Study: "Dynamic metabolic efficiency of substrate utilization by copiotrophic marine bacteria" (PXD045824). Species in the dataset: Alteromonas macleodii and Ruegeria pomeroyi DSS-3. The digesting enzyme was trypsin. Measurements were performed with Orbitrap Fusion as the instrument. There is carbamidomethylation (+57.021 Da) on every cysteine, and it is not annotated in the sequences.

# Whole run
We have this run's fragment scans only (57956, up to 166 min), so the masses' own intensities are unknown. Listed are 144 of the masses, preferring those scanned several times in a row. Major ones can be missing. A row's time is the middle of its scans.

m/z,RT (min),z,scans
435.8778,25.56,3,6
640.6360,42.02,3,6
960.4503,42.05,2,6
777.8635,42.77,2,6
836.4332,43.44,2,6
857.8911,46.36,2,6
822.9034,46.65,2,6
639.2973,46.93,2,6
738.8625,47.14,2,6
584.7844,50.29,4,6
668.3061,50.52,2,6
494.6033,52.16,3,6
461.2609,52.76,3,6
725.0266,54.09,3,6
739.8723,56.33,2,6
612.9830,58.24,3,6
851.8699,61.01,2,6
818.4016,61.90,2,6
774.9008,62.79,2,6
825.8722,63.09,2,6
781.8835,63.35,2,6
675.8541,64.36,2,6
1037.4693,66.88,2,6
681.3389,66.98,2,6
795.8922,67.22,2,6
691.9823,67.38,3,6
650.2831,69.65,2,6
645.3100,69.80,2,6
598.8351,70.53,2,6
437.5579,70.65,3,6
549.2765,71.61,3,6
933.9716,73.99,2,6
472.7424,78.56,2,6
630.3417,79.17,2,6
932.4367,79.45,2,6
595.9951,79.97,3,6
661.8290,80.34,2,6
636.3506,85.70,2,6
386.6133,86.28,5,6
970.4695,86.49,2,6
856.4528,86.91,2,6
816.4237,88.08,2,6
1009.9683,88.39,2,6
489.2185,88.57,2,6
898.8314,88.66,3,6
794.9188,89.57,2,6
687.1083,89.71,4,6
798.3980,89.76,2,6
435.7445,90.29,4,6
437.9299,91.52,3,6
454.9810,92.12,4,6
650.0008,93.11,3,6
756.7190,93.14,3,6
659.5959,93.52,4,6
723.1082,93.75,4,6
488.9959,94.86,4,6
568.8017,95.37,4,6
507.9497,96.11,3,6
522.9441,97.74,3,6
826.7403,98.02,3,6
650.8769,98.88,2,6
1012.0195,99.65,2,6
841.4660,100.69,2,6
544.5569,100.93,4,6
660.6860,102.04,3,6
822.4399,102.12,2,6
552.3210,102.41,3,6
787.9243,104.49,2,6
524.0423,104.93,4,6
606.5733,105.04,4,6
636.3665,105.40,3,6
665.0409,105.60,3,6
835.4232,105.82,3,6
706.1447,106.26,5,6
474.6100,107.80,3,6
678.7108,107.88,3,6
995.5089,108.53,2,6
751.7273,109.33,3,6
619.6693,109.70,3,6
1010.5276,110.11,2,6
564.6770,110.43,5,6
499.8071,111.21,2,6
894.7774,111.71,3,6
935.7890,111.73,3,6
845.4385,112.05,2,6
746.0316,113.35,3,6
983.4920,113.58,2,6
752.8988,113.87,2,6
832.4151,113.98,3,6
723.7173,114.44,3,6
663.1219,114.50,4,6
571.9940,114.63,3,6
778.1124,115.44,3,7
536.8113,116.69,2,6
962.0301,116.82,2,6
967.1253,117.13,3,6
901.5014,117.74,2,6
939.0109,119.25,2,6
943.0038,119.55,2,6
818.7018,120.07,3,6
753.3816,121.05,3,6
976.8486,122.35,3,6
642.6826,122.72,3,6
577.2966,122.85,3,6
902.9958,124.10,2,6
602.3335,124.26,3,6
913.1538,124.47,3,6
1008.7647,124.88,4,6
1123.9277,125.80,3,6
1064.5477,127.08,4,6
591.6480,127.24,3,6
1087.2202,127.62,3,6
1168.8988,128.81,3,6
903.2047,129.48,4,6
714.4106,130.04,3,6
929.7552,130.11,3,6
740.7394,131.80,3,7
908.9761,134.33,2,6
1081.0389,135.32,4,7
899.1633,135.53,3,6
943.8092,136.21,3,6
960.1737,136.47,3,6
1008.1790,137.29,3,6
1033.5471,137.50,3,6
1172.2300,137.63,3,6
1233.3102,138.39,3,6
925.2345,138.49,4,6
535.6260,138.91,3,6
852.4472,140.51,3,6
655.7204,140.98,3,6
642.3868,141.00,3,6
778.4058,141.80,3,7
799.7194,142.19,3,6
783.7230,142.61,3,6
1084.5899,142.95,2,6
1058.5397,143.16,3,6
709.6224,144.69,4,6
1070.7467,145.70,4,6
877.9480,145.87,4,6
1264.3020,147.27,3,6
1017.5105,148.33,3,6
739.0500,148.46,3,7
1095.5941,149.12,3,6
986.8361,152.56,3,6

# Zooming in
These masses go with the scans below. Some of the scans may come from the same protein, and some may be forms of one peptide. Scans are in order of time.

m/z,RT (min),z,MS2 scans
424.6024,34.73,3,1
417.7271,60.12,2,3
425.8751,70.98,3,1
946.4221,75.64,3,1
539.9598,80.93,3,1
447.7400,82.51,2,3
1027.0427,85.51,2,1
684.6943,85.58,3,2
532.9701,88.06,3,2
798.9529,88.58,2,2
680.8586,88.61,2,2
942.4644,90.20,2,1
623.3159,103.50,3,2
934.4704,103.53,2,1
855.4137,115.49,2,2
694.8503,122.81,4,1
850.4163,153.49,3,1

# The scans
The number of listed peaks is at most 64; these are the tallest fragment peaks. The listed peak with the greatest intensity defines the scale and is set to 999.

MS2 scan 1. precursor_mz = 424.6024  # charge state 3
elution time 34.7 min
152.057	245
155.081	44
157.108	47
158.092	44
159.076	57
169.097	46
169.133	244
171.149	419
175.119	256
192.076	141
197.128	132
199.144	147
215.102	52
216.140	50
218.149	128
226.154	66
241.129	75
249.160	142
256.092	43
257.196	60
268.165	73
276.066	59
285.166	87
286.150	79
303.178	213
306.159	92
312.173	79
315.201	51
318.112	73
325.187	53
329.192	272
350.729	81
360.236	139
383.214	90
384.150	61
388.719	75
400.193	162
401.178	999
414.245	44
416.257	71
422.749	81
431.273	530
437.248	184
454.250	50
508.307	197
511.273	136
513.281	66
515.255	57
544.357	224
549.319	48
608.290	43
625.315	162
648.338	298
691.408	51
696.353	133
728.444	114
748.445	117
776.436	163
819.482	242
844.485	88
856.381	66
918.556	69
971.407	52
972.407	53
Assignment: KKPLPLLSYGR
Conf.: 80%
Annotation: 157.108 = y1-H2O, 158.092 = y1-NH3, 175.119 = y1, 257.196 = b2, 508.307 = y9++, 918.556 = y8
Likely interfering peptide: VVVDCANGAAHR (3+, m/z 423.54): 199.144 = b2, 383.214 = y3, 454.250 = y4, 511.273 = y5, 625.315 = y6, 696.353 = y7, 856.381 = y8, 971.407 = y9

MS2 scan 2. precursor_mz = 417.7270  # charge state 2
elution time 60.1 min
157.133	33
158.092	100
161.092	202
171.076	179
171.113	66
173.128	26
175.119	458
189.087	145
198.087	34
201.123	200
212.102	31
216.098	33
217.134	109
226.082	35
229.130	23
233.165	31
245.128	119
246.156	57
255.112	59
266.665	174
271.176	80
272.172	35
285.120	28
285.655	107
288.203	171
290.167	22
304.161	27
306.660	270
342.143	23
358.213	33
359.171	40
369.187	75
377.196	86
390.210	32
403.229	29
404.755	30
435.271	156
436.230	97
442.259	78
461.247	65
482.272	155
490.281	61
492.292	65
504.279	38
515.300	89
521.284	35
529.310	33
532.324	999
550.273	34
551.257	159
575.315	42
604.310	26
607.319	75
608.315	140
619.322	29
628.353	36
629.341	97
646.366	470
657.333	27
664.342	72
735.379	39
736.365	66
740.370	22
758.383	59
Assignment: STNPFLR
Conf.: 99%
Annotation: 158.092 = y1-NH3, 161.092 = a2, 171.076 = b2-H2O, 175.119 = y1, 189.087 = b2, 198.087 = int. TN-H2O, 212.102 = int. NP, 216.098 = int. TN, 217.134 = int. PF-CO, 245.128 = int. PF, 266.665 = y4++, 271.176 = y2-NH3, 285.120 = b3-H2O, 288.203 = y2, 358.213 = int. PFL, 359.171 = int. NPF, 435.271 = y3, 515.300 = y4-NH3, 532.324 = y4, 629.341 = y5-NH3, 646.366 = y5

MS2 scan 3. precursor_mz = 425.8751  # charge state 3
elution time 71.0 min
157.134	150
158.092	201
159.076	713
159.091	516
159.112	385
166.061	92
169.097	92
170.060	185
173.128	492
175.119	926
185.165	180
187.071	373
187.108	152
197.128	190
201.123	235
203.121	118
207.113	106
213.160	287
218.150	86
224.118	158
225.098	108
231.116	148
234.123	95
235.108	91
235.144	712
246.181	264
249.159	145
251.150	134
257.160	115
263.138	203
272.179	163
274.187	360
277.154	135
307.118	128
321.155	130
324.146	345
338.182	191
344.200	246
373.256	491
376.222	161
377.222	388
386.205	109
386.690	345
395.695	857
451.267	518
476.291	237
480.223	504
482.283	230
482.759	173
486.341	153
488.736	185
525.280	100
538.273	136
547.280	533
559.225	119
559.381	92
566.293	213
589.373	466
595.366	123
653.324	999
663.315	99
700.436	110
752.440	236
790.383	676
Assignment: GEIWHSDLYR
Conf.: 99%
Annotation: 158.092 = y1-NH3, 159.076 = a2, 159.091 = imm(W), 175.119 = y1, 187.071 = b2, 225.098 = int. HS, 249.159 = int. LY-CO, 277.154 = int. LY, 321.155 = y2-NH3, 324.146 = int. WH, 338.182 = y2, 386.690 = y6-H2O++, 395.695 = y6++, 451.267 = y3, 480.223 = y7-NH3++, 488.736 = y7++, 566.293 = y4, 653.324 = y5, 790.383 = y6

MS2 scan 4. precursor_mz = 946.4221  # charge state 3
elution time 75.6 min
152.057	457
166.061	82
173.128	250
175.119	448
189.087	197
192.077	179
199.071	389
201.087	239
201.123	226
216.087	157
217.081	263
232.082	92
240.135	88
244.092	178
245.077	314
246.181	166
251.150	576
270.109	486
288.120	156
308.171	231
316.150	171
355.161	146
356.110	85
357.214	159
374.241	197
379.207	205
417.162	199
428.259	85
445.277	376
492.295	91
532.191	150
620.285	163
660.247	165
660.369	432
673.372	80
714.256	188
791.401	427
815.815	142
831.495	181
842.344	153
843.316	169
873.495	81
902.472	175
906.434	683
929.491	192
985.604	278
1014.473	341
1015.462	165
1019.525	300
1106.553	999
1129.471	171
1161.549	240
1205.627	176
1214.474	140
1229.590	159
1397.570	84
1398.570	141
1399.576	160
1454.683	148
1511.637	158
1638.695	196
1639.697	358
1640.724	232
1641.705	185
Assignment: no peptide assigned
A peptide near this m/z would explain some peaks: DTAEDQKPEDQEDEVSLDMSQAQVK (3+, m/z 945.75): 217.081 = b2, 246.181 = y2, 288.120 = b3, 374.241 = y3, 417.162 = b4, 445.277 = y4, 532.191 = b5, 660.247 = b6, 660.369 = y6, 906.434 = y8, 1019.525 = y9, 1106.553 = y10, 1129.471 = b10, 1205.627 = y11

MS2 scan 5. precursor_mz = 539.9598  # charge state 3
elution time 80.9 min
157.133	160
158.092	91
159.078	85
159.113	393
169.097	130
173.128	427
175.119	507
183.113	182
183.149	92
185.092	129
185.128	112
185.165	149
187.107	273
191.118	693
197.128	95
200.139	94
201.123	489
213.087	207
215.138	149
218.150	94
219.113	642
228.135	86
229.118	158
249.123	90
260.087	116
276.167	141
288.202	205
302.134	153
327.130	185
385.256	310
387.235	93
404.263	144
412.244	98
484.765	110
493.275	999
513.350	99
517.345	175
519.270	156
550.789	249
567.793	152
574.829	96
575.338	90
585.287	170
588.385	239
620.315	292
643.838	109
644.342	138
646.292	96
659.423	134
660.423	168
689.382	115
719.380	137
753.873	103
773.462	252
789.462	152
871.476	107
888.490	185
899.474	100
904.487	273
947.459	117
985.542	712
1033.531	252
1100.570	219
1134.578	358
Assignment: FALSVDPDNAALKTR
Conf.: 99%
Annotation: 157.133 = int. AL-CO, 158.092 = y1-NH3, 159.113 = int. SV-CO, 169.097 = int. SV-H2O, 173.128 = int. LS-CO, 175.119 = y1, 183.113 = int. LS-H2O, 185.092 = int. DP-CO, 185.128 = int. AL, 187.107 = int. SV, 191.118 = a2, 201.123 = int. LS, 213.087 = int. DP, 219.113 = b2, 276.167 = y2, 302.134 = int. SVD, 327.130 = int. PDN, 387.235 = y7++, 404.263 = y3, 484.765 = y9-NH3++, 493.275 = y9++, 517.345 = y4, 550.789 = y10++, 588.385 = y5, 643.838 = y12++, 644.342 = y12++ M+1, 659.423 = y6, 773.462 = y7, 888.490 = y8, 985.542 = y9, 1100.570 = y10
Likely interfering peptide: IDGSLTEDEFKPLR (3+, m/z 540.61): 229.118 = b2, 288.202 = y2, 385.256 = y3, 513.350 = y4, 660.423 = y5, 789.462 = y6, 904.487 = y7, 1033.531 = y8, 1134.578 = y9

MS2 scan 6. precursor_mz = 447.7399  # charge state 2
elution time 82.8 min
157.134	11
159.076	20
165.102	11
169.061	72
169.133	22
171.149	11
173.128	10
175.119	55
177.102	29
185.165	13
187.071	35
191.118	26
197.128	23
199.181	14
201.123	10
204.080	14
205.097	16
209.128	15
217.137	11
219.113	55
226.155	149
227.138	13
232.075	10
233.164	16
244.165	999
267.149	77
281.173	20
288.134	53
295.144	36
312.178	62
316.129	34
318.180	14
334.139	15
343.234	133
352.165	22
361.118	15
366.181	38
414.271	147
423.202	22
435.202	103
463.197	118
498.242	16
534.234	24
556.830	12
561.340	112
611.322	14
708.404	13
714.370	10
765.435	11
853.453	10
Assignment: EGFFAVPK
Conf.: 99%
Annotation: 159.076 = a2, 169.061 = b2-H2O, 169.133 = int. VP-CO, 177.102 = int. GF-CO, 187.071 = b2, 191.118 = int. FA-CO, 197.128 = int. VP, 205.097 = int. GF, 219.113 = int. FA, 226.155 = y2-H2O, 227.138 = y2-NH3, 244.165 = y2, 267.149 = int. FF-CO, 281.173 = y5++, 295.144 = int. FF, 316.129 = b3-H2O, 318.180 = int. FAV, 334.139 = b3, 343.234 = y3, 352.165 = int. GFF, 366.181 = int. FFA, 414.271 = y4, 423.202 = int. GFFA, 463.197 = b4-H2O, 534.234 = b5-H2O, 561.340 = y5, 708.404 = y6, 765.435 = y7

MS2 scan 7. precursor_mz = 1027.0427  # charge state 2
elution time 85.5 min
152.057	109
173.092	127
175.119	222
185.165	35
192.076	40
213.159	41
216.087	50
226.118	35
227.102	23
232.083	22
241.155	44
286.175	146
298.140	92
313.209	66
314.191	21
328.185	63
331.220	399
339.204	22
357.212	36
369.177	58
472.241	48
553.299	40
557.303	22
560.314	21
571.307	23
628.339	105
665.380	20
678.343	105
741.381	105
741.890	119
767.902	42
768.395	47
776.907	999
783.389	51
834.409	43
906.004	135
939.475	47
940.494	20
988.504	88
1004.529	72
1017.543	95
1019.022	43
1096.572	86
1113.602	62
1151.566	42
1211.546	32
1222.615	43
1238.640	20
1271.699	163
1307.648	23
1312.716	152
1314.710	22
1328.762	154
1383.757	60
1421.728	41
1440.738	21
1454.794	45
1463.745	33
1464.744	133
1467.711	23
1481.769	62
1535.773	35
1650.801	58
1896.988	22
Assignment: TALVDAPEAAPIQSELDRR via the M+1 peak
Conf.: 99%
Annotation: 173.092 = b2, 175.119 = y1, 185.165 = int. LV-CO, 213.159 = int. LV, 227.102 = int. PE, 286.175 = b3, 298.140 = int. APE, 313.209 = y2-H2O, 314.191 = y2-NH3, 328.185 = int. LVD, 331.220 = y2, 339.204 = int. PIQ, 369.177 = int. APEA, 553.299 = b6-H2O, 557.303 = y9++, 571.307 = b6, 628.339 = y11++, 741.381 = y13++, 767.902 = y14-H2O++, 768.395 = y14-NH3++, 776.907 = y14++, 939.475 = b10, 940.494 = y17++, 1096.572 = y9-NH3, 1113.602 = y9, 1238.640 = y11-NH3, 1463.745 = y13-H2O, 1464.744 = y13-NH3, 1481.769 = y13, 1535.773 = y14-NH3, 1650.801 = y15-NH3

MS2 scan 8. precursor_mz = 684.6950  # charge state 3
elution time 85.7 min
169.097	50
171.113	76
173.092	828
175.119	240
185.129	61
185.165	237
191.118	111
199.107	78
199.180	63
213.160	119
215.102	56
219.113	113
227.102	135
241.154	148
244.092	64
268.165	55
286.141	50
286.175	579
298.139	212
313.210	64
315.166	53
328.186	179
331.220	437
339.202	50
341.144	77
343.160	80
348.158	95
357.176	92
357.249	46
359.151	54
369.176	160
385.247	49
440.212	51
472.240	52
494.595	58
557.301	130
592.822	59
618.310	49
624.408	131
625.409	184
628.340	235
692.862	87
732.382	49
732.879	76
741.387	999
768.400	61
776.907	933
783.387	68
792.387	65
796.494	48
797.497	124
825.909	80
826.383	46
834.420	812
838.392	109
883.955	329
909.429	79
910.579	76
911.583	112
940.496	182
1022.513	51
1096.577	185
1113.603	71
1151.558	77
Assignment: TALVDAPEAAPIQSELDRR
Conf.: 99%
Annotation: 169.097 = int. AP, 173.092 = b2, 175.119 = y1, 185.129 = int. AL, 185.165 = int. LV-CO, 199.107 = int. PE-CO, 213.160 = int. LV, 215.102 = int. VD, 227.102 = int. PE, 268.165 = b3-H2O, 286.141 = int. VDA, 286.175 = b3, 298.139 = int. APE, 313.210 = y2-H2O, 328.186 = int. LVD, 331.220 = y2, 339.202 = int. PIQ, 357.249 = a4, 369.176 = int. APEA, 385.247 = b4, 557.301 = y9++, 592.822 = y10++, 628.340 = y11++, 692.862 = y12++, 732.382 = y13-H2O++, 732.879 = y13-NH3++, 741.387 = y13++, 768.400 = y14-NH3++, 776.907 = y14++, 825.909 = y15-NH3++, 834.420 = y15++, 883.955 = y16++, 940.496 = y17++, 1096.577 = y9-NH3, 1113.603 = y9
Likely interfering peptide: AFELAGYGADEVK (2+, m/z 685.34): 219.113 = b2, 348.158 = b3, 618.310 = y6, 838.392 = y8, 909.429 = y9, 1022.513 = y10, 1151.558 = y11

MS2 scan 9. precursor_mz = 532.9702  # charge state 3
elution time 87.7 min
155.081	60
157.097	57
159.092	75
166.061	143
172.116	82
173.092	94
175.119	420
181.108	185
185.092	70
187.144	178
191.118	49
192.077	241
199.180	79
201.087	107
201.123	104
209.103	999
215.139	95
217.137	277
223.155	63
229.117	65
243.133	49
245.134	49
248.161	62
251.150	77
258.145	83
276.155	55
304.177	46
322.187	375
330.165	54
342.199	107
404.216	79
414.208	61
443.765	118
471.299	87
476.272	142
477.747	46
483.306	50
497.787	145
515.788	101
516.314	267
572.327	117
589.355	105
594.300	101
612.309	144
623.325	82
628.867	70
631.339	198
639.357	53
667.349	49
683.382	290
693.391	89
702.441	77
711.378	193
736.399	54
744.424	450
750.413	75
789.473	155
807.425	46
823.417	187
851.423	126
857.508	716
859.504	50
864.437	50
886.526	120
Assignment: AEGRPTVPSLLSLEK
Conf.: 99%
Annotation: 173.092 = a2, 201.087 = b2, 258.145 = y2-H2O, 276.155 = y2, 414.208 = b4, 443.765 = y8++, 476.272 = y4, 572.327 = y5-NH3, 589.355 = y5, 594.300 = b6-H2O, 612.309 = b6, 683.382 = a7, 702.441 = y6, 711.378 = b7, 789.473 = y7, 886.526 = y8

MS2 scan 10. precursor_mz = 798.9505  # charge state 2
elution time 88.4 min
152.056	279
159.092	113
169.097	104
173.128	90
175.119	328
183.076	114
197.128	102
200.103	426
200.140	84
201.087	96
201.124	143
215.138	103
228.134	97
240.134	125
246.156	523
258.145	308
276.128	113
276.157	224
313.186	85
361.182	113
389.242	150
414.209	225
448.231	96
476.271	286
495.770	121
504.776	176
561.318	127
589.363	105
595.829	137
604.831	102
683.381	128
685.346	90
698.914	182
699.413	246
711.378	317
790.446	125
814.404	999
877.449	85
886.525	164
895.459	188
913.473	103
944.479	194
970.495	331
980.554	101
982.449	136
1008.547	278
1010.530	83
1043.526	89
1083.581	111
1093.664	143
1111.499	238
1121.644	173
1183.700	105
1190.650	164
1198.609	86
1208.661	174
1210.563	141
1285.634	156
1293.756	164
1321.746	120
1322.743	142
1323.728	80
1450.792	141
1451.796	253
Same neutral mass as scan 9, at another charge. Shared peaks include scan 9's b2, b4, b7, y2, y4, y5 and y8.
Assignment: AEGRPTVPSLLSLEK
Conf.: 99%
Annotation: 173.128 = int. TV-CO, 183.076 = b2-H2O, 197.128 = int. VP, 201.087 = b2, 201.124 = int. TV, 258.145 = y2-H2O, 276.157 = y2, 389.242 = y3, 414.209 = b4, 448.231 = b9++, 476.271 = y4, 495.770 = b10-H2O++, 504.776 = b10++, 561.318 = b11++, 589.363 = y5, 595.829 = b12-H2O++, 604.831 = b12++, 683.381 = a7, 698.914 = y13++, 699.413 = y13++ M+1, 711.378 = b7, 790.446 = p-NH3++, 877.449 = b9-H2O, 886.525 = y8, 895.459 = b9, 980.554 = a10, 1008.547 = b10, 1121.644 = b11, 1183.700 = y11, 1190.650 = b12-H2O, 1208.661 = b12, 1293.756 = a13, 1321.746 = b13, 1322.743 = b13 M+1, 1450.792 = b14

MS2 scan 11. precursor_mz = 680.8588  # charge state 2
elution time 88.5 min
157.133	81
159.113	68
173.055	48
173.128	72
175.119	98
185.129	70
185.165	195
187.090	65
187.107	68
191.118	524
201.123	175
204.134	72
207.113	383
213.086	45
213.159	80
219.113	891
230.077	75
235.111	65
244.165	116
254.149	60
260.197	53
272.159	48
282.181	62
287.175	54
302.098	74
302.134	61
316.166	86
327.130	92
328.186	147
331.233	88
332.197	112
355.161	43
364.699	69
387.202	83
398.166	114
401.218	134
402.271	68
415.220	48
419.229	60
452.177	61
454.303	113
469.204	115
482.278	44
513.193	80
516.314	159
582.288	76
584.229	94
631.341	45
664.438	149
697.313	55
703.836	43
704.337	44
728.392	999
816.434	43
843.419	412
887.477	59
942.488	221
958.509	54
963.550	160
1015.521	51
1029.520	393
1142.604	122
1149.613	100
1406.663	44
Compared with scan 5, this peptide measures about 257.15 Da lighter. Shared peaks include that scan's b2. Moved by the same mass: that scan's y4 to 260.197 (y2 here), y5 to 331.233 (y3 here), y6 to 402.271 (y4 here), y7 to 516.314 (y5 here), y8 to 631.341 (y6 here).
Assignment: FALSVDPDNAALK
Conf.: 99%
Annotation: 157.133 = int. AL-CO, 159.113 = int. SV-CO, 173.128 = int. LS-CO, 185.129 = int. AL, 187.107 = int. SV, 191.118 = a2, 201.123 = int. LS, 213.086 = int. DP, 219.113 = b2, 230.077 = int. DN, 254.149 = int. ALS-H2O, 260.197 = y2, 272.159 = int. ALS, 302.134 = int. SVD, 327.130 = int. PDN, 331.233 = y3, 332.197 = b3, 364.699 = y7++, 398.166 = int. PDNA, 401.218 = b4-H2O, 402.271 = y4, 415.220 = int. LSVD, 419.229 = b4, 469.204 = int. PDNAA, 516.314 = y5, 582.288 = int. PDNAAL, 631.341 = y6, 728.392 = y7, 843.419 = y8, 942.488 = y9, 1029.520 = y10, 1142.604 = y11

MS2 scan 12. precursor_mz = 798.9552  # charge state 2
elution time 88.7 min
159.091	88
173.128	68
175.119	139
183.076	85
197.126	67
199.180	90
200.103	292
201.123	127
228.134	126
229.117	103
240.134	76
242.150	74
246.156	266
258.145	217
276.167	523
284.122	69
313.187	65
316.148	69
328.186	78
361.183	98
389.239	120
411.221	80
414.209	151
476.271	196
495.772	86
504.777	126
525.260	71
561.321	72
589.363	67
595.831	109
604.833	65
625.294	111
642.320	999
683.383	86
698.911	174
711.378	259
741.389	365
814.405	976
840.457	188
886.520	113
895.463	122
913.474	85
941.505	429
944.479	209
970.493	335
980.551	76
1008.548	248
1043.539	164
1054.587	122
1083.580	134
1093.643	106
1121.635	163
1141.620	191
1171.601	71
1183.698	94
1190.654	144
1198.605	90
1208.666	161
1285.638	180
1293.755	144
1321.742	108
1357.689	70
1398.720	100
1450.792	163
Same neutral mass as scan 9, at another charge. The peaks in common include scan 9's b4, b7, y4, y5 and y8.
Assignment: AEGRPTVPSLLSLEK
Conf.: 90%
Annotation: 183.076 = b2-H2O, 258.145 = y2-H2O, 389.239 = y3, 414.209 = b4, 476.271 = y4, 495.772 = b10-H2O++, 504.777 = b10++, 561.321 = b11++, 589.363 = y5, 595.831 = b12-H2O++, 604.833 = b12++, 683.383 = a7, 698.911 = y13++, 711.378 = b7, 886.520 = y8, 895.463 = b9, 980.551 = a10, 1008.548 = b10, 1093.643 = a11, 1121.635 = b11, 1183.698 = y11, 1190.654 = b12-H2O, 1208.666 = b12, 1293.755 = a13, 1321.742 = b13, 1450.792 = b14
Likely interfering peptide: LDVQSLTVVPPGDTR (2+, m/z 798.93): 175.119 = y1, 229.117 = b2, 276.167 = y2, 328.186 = b3, 642.320 = y6, 741.389 = y7, 840.457 = y8, 941.505 = y9, 1054.587 = y10, 1141.620 = y11

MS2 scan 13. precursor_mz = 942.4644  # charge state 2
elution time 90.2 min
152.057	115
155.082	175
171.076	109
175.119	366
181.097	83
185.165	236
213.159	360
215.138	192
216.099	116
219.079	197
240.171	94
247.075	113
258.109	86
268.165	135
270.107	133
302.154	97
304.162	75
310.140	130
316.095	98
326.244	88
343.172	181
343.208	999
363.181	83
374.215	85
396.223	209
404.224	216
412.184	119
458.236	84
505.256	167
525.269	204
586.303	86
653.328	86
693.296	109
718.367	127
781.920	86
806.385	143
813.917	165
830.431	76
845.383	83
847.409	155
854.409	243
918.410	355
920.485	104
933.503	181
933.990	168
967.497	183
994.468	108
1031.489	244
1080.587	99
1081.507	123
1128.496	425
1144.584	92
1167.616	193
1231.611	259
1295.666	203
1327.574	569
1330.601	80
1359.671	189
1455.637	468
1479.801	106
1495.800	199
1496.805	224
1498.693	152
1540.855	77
Assignment: AADPGIQSLLGM(ox)QGADPAR
Conf.: 99%
Annotation: 175.119 = y1, 258.109 = b3, 268.165 = int. PGI, 270.107 = int. DPG, 343.208 = y3, 396.223 = int. PGIQ, 412.184 = b5, 458.236 = y4, 525.269 = b6, 586.303 = y6, 653.328 = b7, 781.920 = y16-CH4SO++, 813.917 = y16++, 854.409 = y9-CH4SO, 918.410 = y9, 967.497 = y10-CH4SO, 1031.489 = y10, 1080.587 = y11-CH4SO, 1144.584 = y11, 1167.616 = y12-CH4SO, 1231.611 = y12, 1295.666 = y13-CH4SO, 1359.671 = y13
Likely interfering peptide: LVITPTEPGEGYSFESR (2+, m/z 941.47): 213.159 = b2, 326.244 = b3, 845.383 = y7, 1128.496 = y10, 1455.637 = y13

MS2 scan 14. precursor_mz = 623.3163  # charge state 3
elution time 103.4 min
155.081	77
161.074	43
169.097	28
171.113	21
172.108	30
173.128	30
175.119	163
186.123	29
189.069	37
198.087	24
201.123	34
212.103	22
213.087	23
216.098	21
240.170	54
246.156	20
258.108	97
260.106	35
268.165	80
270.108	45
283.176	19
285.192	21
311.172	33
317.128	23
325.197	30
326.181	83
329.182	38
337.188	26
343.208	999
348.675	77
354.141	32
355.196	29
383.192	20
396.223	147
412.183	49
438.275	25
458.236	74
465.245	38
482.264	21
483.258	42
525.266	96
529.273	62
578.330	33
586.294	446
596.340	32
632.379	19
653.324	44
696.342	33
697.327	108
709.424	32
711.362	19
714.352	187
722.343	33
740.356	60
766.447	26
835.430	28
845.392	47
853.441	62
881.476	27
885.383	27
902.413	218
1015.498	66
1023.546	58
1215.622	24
Compared with scan 13, this peptide measures about 15.99 Da lighter. Recurring here: that scan's b3, b5, b6, b7, y1, y3, y4 and y6. Moved by the same mass: scan 13's y9 to 902.413, y10 to 1015.498, y12 to 1215.622.
Assignment: AADPGIQSLLGMQGADPAR
Conf.: 99%
Annotation: 155.081 = int. PG, 161.074 = int. GM-CO, 169.097 = int. PA, 171.113 = int. GI, 172.108 = y3++, 173.128 = int. SL-CO, 175.119 = y1, 189.069 = int. GM, 198.087 = int. QS-H2O, 201.123 = int. SL, 213.087 = int. DP, 216.098 = int. QS, 246.156 = y2, 258.108 = b3, 260.106 = int. MQ, 268.165 = int. PGI, 270.108 = int. DPG, 311.172 = int. IQS-H2O, 317.128 = int. GMQ, 325.197 = y3-H2O, 326.181 = y3-NH3, 329.182 = int. IQS, 343.208 = y3, 348.675 = y7-H2O++, 383.192 = int. DPGI, 396.223 = int. PGIQ, 412.183 = b5, 458.236 = y4, 483.258 = int. PGIQS, 525.266 = b6, 529.273 = y5, 586.294 = y6, 596.340 = int. PGIQSL, 653.324 = b7, 696.342 = y7-H2O, 697.327 = y7-NH3, 714.352 = y7, 722.343 = b8-H2O, 740.356 = b8, 835.430 = b9-H2O, 845.392 = y8, 853.441 = b9, 885.383 = y9-NH3, 902.413 = y9, 1015.498 = y10, 1023.546 = b11, 1215.622 = y12

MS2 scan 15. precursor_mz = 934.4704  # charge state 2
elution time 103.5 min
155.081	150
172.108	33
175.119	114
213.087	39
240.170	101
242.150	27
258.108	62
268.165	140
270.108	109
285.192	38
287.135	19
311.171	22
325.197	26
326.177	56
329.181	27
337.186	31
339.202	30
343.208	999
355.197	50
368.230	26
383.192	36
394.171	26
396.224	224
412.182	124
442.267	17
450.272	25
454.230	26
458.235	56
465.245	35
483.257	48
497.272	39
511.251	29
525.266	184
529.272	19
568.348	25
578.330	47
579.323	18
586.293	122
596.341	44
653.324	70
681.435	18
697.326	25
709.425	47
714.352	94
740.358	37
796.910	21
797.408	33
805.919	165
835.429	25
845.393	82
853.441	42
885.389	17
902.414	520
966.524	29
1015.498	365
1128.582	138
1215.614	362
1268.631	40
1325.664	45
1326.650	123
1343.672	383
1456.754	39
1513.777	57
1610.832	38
The same neutral mass as scan 14, at another charge and at about the same time. Shared peaks include scan 14's y4, y5, y6, y7, y8, y9, y10 and y12.
Assignment: AADPGIQSLLGMQGADPAR
Conf.: 99%
Annotation: 155.081 = int. PG, 175.119 = y1, 213.087 = int. DP, 242.150 = int. IQ, 258.108 = b3, 268.165 = int. PGI, 270.108 = int. DPG, 311.171 = int. IQS-H2O, 325.197 = y3-H2O, 329.181 = int. IQS, 343.208 = y3, 383.192 = int. DPGI, 394.171 = b5-H2O, 396.224 = int. PGIQ, 412.182 = b5, 442.267 = int. IQSL, 458.235 = y4, 483.257 = int. PGIQS, 497.272 = a6, 525.266 = b6, 529.272 = y5, 586.293 = y6, 596.341 = int. PGIQSL, 653.324 = b7, 697.326 = y7-NH3, 714.352 = y7, 740.358 = b8, 796.910 = y16-H2O++, 797.408 = y16-NH3++, 805.919 = y16++, 835.429 = b9-H2O, 845.393 = y8, 853.441 = b9, 885.389 = y9-NH3, 902.414 = y9, 966.524 = b10, 1015.498 = y10, 1128.582 = y11, 1215.614 = y12, 1325.664 = y13-H2O, 1326.650 = y13-NH3, 1343.672 = y13, 1456.754 = y14, 1513.777 = y15, 1610.832 = y16

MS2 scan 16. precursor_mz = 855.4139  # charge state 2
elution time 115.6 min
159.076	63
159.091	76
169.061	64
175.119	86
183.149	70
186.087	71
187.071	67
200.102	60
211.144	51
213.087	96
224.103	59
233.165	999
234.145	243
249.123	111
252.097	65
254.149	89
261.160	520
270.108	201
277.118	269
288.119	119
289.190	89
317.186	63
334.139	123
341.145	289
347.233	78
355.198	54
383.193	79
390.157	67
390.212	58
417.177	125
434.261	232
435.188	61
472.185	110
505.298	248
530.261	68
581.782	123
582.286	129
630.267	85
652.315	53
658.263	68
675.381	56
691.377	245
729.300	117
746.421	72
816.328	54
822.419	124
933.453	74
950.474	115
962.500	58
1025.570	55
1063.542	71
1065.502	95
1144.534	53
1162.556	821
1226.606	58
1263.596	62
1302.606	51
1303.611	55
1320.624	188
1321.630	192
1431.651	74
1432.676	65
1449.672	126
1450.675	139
Assignment: LFEGTPDQMWASLSK
Conf.: 99%
Annotation: 159.076 = int. GT, 159.091 = imm(W), 169.061 = int. EG-H2O, 187.071 = int. EG, 213.087 = int. PD, 233.165 = a2, 234.145 = y2, 249.123 = int. FE-CO, 261.160 = b2, 270.108 = int. EGT-H2O, 277.118 = int. FE, 288.119 = int. EGT, 334.139 = int. FEG, 341.145 = int. PDQ, 347.233 = y3, 434.261 = y4, 435.188 = int. FEGT, 472.185 = int. PDQM, 505.298 = y5, 530.261 = b5-H2O, 581.782 = y10++, 582.286 = y10++ M+1, 658.263 = int. PDQMW, 691.377 = y6, 729.300 = int. PDQMWA, 822.419 = y7, 933.453 = y8-NH3, 950.474 = y8, 1065.502 = y9, 1162.556 = y10, 1263.596 = y11, 1302.606 = y12-H2O, 1303.611 = y12-H2O M+1, 1320.624 = y12, 1321.630 = y12 M+1, 1431.651 = y13-H2O, 1449.672 = y13, 1450.675 = y13 M+1

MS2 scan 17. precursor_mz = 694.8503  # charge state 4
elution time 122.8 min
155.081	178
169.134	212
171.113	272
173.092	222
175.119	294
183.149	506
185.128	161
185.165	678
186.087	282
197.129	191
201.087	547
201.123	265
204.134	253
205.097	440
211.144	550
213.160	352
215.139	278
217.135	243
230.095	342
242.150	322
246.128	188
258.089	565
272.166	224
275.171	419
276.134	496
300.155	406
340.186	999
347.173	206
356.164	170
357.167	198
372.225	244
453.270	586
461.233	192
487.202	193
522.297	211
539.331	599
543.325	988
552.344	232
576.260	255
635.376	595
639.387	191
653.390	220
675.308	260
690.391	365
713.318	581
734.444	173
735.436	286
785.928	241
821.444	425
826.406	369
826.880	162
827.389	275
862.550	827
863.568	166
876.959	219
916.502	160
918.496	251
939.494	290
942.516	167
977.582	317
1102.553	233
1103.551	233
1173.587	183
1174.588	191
Assignment: PLEIVTVPCLSDNYAYLIHDADAGK via the M+2 peak
Conf.: 99%
Annotation: 183.149 = a2, 204.134 = y2, 211.144 = b2, 275.171 = y3, 340.186 = b3, 357.167 = y7++, 453.270 = b4, 461.233 = y5, 552.344 = b5, 576.260 = y6, 635.376 = b6-H2O, 653.390 = b6, 713.318 = y7, 734.444 = b7-H2O, 826.406 = y8, 826.880 = y15++, 939.494 = y9, 1102.553 = y10, 1103.551 = y10 M+1, 1173.587 = y11, 1174.588 = y11 M+1

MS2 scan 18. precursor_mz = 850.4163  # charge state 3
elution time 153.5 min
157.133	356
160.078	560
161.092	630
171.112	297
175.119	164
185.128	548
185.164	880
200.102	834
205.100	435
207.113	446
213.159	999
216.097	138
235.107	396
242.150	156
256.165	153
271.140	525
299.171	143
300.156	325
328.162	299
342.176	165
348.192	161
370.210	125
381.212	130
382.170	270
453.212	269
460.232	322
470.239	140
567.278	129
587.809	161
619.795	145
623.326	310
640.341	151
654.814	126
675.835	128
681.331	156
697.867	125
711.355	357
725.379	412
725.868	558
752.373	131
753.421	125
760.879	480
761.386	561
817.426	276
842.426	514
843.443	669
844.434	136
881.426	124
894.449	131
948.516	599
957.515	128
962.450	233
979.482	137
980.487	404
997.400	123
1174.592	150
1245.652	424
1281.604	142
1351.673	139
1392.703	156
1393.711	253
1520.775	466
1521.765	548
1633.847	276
Assignment: not identified

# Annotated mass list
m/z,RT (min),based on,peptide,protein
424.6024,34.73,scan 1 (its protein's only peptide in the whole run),KKPLPLLSYGR (uncertain),"Transcriptional regulator, LysR family (Q5LLY6), if the peptide is right (rests on one peptide)"
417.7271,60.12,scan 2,STNPFLR,gloB
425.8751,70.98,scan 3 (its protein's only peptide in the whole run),GEIWHSDLYR,tRNA threonylcarbamoyladenosine biosynthesis protein TsaE (Q5LLQ3) (rests on one peptide)
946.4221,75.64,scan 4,not assigned,-
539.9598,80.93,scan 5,FALSVDPDNAALKTR,gloB
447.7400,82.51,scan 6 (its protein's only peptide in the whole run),EGFFAVPK,gatC (rests on one peptide)
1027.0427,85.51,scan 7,TALVDAPEAAPIQSELDRR via the M+1 peak,gloB
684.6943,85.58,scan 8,TALVDAPEAAPIQSELDRR,gloB
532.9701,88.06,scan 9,AEGRPTVPSLLSLEK,gloB
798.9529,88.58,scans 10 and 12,AEGRPTVPSLLSLEK,gloB
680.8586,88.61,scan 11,FALSVDPDNAALK,gloB
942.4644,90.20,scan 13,AADPGIQSLLGM(ox)QGADPAR,gloB
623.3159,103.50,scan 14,AADPGIQSLLGMQGADPAR,gloB
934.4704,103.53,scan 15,AADPGIQSLLGMQGADPAR,gloB
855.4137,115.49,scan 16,LFEGTPDQMWASLSK,gloB
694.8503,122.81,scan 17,PLEIVTVPCLSDNYAYLIHDADAGK via the M+2 peak,gloB
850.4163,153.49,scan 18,not assigned,-

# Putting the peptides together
- Scans 2, 5, 7, 8, 9, 10, 11, 12, 13, 14, 15, 16 and 17: 8 peptides of Hydroxyacylglutathione hydrolase (gloB, Q5LNN5). These scans cover residues 2-45, 143-157, 180-194 and 203-243 of its 255 residues.